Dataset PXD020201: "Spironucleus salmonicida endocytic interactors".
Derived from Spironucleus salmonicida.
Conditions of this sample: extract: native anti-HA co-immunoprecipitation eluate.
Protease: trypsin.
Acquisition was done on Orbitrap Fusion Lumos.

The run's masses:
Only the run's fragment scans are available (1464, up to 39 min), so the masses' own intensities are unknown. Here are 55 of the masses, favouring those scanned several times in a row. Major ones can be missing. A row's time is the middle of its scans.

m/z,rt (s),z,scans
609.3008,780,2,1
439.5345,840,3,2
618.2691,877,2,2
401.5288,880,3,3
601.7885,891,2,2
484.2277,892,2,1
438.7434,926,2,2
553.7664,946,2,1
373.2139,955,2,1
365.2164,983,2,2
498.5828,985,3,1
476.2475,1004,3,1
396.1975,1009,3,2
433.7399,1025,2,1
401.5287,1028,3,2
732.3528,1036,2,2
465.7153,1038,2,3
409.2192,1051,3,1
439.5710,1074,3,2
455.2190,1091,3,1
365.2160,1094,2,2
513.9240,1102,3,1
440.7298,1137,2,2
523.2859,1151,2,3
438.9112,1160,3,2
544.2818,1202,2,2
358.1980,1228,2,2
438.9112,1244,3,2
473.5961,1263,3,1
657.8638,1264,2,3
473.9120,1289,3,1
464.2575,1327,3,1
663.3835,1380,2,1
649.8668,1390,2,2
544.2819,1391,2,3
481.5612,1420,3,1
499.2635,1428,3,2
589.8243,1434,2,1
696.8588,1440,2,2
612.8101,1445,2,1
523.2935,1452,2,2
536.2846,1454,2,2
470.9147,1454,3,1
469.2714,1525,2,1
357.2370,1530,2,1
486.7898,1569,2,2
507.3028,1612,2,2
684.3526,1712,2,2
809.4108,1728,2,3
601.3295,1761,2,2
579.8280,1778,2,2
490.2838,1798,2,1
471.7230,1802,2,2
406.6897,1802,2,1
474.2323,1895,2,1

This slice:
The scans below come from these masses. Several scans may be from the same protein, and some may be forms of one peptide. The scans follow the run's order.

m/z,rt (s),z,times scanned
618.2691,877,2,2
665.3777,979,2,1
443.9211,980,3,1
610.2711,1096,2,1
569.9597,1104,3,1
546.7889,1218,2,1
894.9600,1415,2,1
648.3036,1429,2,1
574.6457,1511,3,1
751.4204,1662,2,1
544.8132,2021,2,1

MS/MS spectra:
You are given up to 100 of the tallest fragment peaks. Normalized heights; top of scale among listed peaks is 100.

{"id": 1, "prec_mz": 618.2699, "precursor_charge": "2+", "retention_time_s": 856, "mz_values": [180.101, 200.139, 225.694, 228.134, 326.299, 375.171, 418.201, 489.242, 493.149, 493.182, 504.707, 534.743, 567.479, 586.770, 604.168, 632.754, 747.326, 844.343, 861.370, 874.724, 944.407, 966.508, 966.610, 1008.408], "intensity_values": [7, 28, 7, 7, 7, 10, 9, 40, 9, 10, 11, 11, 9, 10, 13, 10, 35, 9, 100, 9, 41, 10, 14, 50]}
Proposed peptide: NLM[Oxidation]NEEAENR
Probability: 99%
Close rivals: none
Fragment annotation:
418.201 y3
489.242 y4
747.326 y6
861.370 y7
1008.408 y8
504.707 y8^2+
228.134 b2
375.171 b3
844.343 y7-NH3
944.407 y8-CH4SO
200.139 a2

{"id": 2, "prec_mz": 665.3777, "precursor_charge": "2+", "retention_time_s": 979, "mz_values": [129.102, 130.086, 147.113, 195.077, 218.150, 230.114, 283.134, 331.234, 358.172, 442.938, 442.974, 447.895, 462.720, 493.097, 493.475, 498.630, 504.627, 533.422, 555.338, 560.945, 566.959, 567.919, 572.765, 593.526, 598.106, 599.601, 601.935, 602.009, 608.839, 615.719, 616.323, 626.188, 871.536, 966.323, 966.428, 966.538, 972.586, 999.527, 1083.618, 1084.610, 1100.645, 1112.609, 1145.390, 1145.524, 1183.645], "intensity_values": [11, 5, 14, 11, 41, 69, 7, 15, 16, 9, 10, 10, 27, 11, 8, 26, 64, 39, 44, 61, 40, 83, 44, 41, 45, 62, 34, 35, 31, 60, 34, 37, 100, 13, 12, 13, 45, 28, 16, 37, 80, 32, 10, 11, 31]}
Proposed peptide: TQQTPSRVTIAK
Probability: 99%
Close rivals: none
Fragment annotation:
147.113 y1
218.150 y2
331.234 y3
871.536 y8
972.586 y9
1100.645 y10
230.114 b2
358.172 b3
999.527 b9
1112.609 b10
1183.645 b11
129.102 y1-H2O
130.086 y1-NH3
1083.618 y10-NH3
1084.610 a10

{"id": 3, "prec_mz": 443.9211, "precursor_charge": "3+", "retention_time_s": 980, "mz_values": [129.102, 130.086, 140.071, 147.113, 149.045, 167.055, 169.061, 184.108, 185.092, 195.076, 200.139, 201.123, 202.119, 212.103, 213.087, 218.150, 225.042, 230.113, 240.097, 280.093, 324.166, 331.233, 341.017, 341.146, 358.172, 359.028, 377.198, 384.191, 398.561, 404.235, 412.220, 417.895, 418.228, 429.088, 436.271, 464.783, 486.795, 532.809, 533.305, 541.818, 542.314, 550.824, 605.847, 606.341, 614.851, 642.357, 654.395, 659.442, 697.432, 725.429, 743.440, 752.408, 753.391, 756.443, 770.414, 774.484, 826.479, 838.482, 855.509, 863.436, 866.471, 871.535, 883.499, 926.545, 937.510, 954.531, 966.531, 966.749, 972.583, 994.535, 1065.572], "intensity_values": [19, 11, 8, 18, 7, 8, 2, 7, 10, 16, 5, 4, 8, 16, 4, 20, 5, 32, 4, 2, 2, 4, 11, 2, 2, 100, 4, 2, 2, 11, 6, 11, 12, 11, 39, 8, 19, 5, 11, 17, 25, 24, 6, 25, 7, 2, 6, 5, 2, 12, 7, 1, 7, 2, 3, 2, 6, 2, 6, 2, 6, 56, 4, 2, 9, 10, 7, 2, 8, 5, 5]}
Same neutral mass as scan 2, at another charge and at about the same time. Recurring here: scan 2's b2, b3, y1, y2, y3, y8 and y9.
Proposed peptide: TQQTPSRVTIAK
Probability: 99%
Close rivals: none
Fragment annotation:
147.113 y1
218.150 y2
331.233 y3
774.484 y7
871.535 y8
436.271 y8^2+
972.583 y9
486.795 y9^2+
550.824 y10^2+
614.851 y11^2+
230.113 b2
358.172 b3
129.102 y1-H2O
130.086 y1-NH3
200.139 y2-H2O
201.123 y2-NH3
541.818 y10-H2O^2+
542.314 y10-NH3^2+
605.847 y11-H2O^2+
606.341 y11-NH3^2+
212.103 b2-H2O
213.087 b2-NH3
341.146 b3-NH3
202.119 a2
185.092 PS internal
654.395 PSRVTI internal

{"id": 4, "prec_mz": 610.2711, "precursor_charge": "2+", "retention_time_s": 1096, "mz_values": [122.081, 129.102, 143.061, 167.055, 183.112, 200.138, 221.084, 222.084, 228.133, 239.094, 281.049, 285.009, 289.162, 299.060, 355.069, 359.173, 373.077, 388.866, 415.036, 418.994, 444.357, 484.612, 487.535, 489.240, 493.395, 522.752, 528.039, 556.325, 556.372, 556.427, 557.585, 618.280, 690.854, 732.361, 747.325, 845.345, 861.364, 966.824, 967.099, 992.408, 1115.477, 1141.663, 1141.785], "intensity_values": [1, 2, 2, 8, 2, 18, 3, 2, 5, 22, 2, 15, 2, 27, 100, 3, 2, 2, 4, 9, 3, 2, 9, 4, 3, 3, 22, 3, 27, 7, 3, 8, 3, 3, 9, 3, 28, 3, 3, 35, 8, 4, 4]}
Compared with scan 1, the neutral mass is about 16.00 Da lighter. Recurring here: that scan's b2, y4, y6 and y7. Shifted by that mass: that scan's b3 to 359.173, y8 to 992.408.
Proposed peptide: NLMNEEAENR
Probability: 99%
Close rivals: none
Fragment annotation:
289.162 y2
489.240 y4
618.280 y5
747.325 y6
861.364 y7
992.408 y8
228.133 b2
359.173 b3
200.138 a2

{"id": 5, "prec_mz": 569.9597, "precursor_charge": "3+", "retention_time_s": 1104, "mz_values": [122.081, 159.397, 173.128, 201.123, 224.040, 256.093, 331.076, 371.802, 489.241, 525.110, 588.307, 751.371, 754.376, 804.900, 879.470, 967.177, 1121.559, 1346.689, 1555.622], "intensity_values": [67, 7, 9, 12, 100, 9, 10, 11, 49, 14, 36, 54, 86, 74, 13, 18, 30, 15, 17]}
Proposed peptide: VTGSELNQKYVGEGAR
Probability: 90%
Close rivals: none
Fragment annotation:
489.241 y5
588.307 y6
751.371 y7
879.470 y8
1121.559 y10
754.376 y14^2+
804.900 y15^2+
201.123 b2
173.128 a2

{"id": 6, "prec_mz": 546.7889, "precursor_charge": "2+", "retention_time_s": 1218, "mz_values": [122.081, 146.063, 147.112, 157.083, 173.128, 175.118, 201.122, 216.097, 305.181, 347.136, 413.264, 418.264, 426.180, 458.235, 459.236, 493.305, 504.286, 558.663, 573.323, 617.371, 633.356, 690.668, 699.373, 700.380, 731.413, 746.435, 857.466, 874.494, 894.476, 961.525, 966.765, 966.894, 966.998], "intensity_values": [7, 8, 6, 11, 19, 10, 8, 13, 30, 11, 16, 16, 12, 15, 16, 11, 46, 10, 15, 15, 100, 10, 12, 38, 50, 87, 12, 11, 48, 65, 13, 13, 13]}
Proposed peptide: MSQLSQISAK
Probability: 99%
Close rivals: none
Fragment annotation:
147.112 y1
305.181 y3
418.264 y4
633.356 y6
746.435 y7
874.494 y8
961.525 y9
347.136 b3
201.122 y2-NH3
857.466 y8-NH3
216.097 SQ internal

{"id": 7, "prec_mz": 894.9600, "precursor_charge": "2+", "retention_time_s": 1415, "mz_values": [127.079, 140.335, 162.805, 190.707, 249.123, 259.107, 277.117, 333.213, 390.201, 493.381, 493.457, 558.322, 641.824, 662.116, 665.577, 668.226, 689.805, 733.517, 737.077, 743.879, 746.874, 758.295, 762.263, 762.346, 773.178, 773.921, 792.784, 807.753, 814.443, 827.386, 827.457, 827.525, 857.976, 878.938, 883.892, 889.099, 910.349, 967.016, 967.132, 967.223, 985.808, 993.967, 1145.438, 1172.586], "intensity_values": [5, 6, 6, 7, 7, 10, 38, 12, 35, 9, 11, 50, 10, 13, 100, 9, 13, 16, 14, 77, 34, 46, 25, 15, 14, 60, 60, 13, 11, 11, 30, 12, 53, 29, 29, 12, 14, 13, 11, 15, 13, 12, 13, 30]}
Proposed peptide: EFLVQTQEQQPQSVK
Probability: 90%
Close rivals: none
Fragment annotation:
333.213 y3
558.322 y5
814.443 y7
1172.586 y10
277.117 b2
390.201 b3
641.824 y11-H2O^2+
259.107 b2-H2O
249.123 a2

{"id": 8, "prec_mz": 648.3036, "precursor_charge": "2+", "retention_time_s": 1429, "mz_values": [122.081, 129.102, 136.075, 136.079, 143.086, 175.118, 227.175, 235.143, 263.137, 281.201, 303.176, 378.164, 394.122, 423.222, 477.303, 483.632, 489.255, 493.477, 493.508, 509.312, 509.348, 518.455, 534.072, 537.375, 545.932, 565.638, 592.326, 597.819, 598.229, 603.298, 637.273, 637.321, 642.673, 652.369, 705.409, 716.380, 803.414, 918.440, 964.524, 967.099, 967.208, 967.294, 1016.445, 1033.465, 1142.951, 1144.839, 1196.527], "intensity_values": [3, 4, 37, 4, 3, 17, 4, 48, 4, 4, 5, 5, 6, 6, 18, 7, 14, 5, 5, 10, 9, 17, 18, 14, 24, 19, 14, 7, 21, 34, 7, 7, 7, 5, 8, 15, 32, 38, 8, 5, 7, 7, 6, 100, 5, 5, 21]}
Proposed peptide: VYDDSINWQR
Probability: 99%
Close rivals: none
Fragment annotation:
175.118 y1
303.176 y2
489.255 y3
603.298 y4
716.380 y5
803.414 y6
918.440 y7
1033.465 y8
1196.527 y9
263.137 b2
378.164 b3
1016.445 y8-NH3
235.143 a2
394.122 YDD internal
136.075 imm(Y)

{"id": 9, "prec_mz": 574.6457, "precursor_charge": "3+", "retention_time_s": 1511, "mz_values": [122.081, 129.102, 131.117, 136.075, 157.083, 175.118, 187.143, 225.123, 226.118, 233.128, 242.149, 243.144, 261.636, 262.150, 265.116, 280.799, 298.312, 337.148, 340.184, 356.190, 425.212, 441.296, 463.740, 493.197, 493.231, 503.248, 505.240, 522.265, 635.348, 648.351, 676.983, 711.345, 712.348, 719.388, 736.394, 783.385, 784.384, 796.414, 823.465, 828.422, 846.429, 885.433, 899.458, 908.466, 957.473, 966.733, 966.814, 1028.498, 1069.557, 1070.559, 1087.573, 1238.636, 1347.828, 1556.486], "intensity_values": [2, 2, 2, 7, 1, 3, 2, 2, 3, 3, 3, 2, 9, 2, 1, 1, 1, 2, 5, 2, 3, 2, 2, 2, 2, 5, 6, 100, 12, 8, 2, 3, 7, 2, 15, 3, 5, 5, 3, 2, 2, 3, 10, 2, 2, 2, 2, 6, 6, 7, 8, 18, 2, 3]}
Proposed peptide: IQNKPLEYTIPYSR
Probability: 99%
Close rivals: none
Fragment annotation:
175.118 y1
262.150 y2
425.212 y3
522.265 y4
261.636 y4^2+
635.348 y5
736.394 y6
899.458 y7
1028.498 y8
1238.636 y10
242.149 b2
356.190 b3
823.465 b7
1087.573 b9
505.240 y4-NH3
225.123 b2-NH3
1069.557 b9-H2O
243.144 NK internal
265.116 YT internal
340.184 PLE internal
503.248 PLEY internal
136.075 imm(Y)
1070.559 b9-H2O isotope

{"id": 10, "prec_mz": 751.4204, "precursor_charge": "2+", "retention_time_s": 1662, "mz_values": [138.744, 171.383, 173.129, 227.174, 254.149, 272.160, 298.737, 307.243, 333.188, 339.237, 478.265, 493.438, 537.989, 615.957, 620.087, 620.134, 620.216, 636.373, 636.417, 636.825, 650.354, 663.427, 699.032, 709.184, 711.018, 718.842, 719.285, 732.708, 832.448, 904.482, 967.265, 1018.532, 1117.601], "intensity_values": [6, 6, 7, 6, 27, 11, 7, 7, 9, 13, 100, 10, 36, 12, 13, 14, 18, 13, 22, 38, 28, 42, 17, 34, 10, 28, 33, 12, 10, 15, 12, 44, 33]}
Proposed peptide: IGTIVNGQQIPSFK
Probability: 90%
Close rivals: none
Fragment annotation:
478.265 y4
904.482 y8
1018.532 y9
1117.601 y10
272.160 b3
254.149 b3-H2O

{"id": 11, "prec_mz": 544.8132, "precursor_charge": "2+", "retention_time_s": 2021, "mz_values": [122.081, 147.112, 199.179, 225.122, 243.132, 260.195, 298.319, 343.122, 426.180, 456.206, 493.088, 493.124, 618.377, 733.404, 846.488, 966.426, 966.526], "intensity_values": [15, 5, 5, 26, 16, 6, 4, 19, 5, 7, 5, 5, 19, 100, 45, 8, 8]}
Proposed peptide: [Acetyl]-SLIDSASILK
Probability: 99%
Close rivals: none
Fragment annotation:
147.112 y1
260.195 y2
618.377 y6
733.404 y7
846.488 y8
243.132 b2
225.122 b2-H2O

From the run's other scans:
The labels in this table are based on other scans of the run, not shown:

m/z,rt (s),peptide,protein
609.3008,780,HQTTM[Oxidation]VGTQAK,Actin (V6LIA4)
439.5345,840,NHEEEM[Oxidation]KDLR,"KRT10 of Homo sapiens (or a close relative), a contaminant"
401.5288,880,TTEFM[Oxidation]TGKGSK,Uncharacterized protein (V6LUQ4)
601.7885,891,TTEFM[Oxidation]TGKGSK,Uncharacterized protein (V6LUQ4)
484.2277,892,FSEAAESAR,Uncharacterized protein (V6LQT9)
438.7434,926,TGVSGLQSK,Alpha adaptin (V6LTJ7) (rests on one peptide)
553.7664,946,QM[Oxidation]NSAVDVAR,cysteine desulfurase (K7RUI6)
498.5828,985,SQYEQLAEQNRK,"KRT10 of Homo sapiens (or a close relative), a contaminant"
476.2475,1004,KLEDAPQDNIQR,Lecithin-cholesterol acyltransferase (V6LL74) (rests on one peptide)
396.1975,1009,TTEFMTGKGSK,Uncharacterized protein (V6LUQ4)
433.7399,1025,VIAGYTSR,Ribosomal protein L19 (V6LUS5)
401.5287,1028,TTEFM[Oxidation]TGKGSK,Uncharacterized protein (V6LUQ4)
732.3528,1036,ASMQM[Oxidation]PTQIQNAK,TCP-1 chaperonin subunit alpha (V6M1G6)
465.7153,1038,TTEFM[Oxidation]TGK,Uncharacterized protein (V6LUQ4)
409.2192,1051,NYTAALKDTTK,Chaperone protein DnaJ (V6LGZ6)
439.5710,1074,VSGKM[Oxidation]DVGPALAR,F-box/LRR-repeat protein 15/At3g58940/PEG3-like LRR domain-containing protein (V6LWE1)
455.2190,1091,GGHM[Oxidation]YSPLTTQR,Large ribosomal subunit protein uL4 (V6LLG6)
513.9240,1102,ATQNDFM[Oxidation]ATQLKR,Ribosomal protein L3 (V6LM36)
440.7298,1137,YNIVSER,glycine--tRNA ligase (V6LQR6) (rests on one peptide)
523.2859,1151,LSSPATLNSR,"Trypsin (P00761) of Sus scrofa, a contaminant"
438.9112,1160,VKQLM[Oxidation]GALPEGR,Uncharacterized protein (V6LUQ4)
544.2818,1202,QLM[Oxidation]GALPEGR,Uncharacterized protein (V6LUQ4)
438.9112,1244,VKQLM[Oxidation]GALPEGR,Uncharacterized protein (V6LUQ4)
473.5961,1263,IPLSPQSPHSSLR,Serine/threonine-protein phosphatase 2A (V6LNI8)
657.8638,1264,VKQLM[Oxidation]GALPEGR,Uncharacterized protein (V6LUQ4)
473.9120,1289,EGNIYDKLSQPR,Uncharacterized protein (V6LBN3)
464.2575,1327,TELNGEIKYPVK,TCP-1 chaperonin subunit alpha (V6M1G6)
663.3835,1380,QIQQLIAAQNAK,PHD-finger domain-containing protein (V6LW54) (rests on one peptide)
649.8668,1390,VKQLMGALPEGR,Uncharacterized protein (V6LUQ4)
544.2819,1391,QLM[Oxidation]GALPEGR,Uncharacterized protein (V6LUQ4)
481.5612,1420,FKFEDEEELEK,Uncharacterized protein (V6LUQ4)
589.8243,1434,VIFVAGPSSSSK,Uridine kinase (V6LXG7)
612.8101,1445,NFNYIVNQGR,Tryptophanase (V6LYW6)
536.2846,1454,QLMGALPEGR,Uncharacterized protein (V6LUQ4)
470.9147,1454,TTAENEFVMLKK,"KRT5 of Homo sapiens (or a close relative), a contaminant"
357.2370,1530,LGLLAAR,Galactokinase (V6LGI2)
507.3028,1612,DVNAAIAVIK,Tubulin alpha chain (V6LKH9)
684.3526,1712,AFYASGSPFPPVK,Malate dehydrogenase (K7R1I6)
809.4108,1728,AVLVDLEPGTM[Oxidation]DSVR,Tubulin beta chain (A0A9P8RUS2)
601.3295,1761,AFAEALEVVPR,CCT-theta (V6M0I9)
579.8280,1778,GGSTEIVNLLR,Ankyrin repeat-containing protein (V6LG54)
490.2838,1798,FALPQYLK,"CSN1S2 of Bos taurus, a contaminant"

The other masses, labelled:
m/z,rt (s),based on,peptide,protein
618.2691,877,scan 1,NLM[Oxidation]NEEAENR,FHA domain-containing protein (V6LD82)
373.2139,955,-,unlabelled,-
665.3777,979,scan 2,TQQTPSRVTIAK,FHA domain-containing protein (V6LD82)
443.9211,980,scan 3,TQQTPSRVTIAK,FHA domain-containing protein (V6LD82)
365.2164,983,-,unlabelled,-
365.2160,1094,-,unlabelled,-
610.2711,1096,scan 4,NLMNEEAENR,FHA domain-containing protein (V6LD82)
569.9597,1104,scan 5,VTGSELNQKYVGEGAR,26S protease regulatory subunit 7 (V6LF52)
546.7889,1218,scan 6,MSQLSQISAK,FHA domain-containing protein (V6LD82)
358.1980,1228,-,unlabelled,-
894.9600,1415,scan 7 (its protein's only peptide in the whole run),EFLVQTQEQQPQSVK,tRNA-dihydrouridine(47) synthase [NAD(P)(+)] (V6LKE8) (rests on one peptide)
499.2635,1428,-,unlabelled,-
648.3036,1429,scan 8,VYDDSINWQR,Uncharacterized protein (V6LJ27)
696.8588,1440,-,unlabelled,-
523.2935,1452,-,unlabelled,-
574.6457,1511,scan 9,IQNKPLEYTIPYSR,Uncharacterized protein (V6LJ27)
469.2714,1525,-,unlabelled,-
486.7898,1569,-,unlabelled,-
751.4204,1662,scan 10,IGTIVNGQQIPSFK,FHA domain-containing protein (V6LD82)
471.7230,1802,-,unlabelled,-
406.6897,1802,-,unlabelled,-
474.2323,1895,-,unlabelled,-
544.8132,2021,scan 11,[Acetyl]-SLIDSASILK,26S protease regulatory subunit 7 (V6LF52)

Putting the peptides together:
- Scans 1, 2, 3, 4, 6 and 10: 4 peptides of FHA domain-containing protein (SS50377_18992, V6LD82). These scans cover residues 12-23, 80-93, 205-214 and 229-238 of its 371 residues.
- Scans 5 and 11: 2 peptides of 26S protease regulatory subunit 7 (SS50377_18180, V6LF52). These scans cover residues 2-11 and 214-229 of its 410 residues.
- Scans 8 and 9: 2 peptides of Uncharacterized protein (SS50377_16727, V6LJ27). These scans cover residues 148-171 of its 425 residues.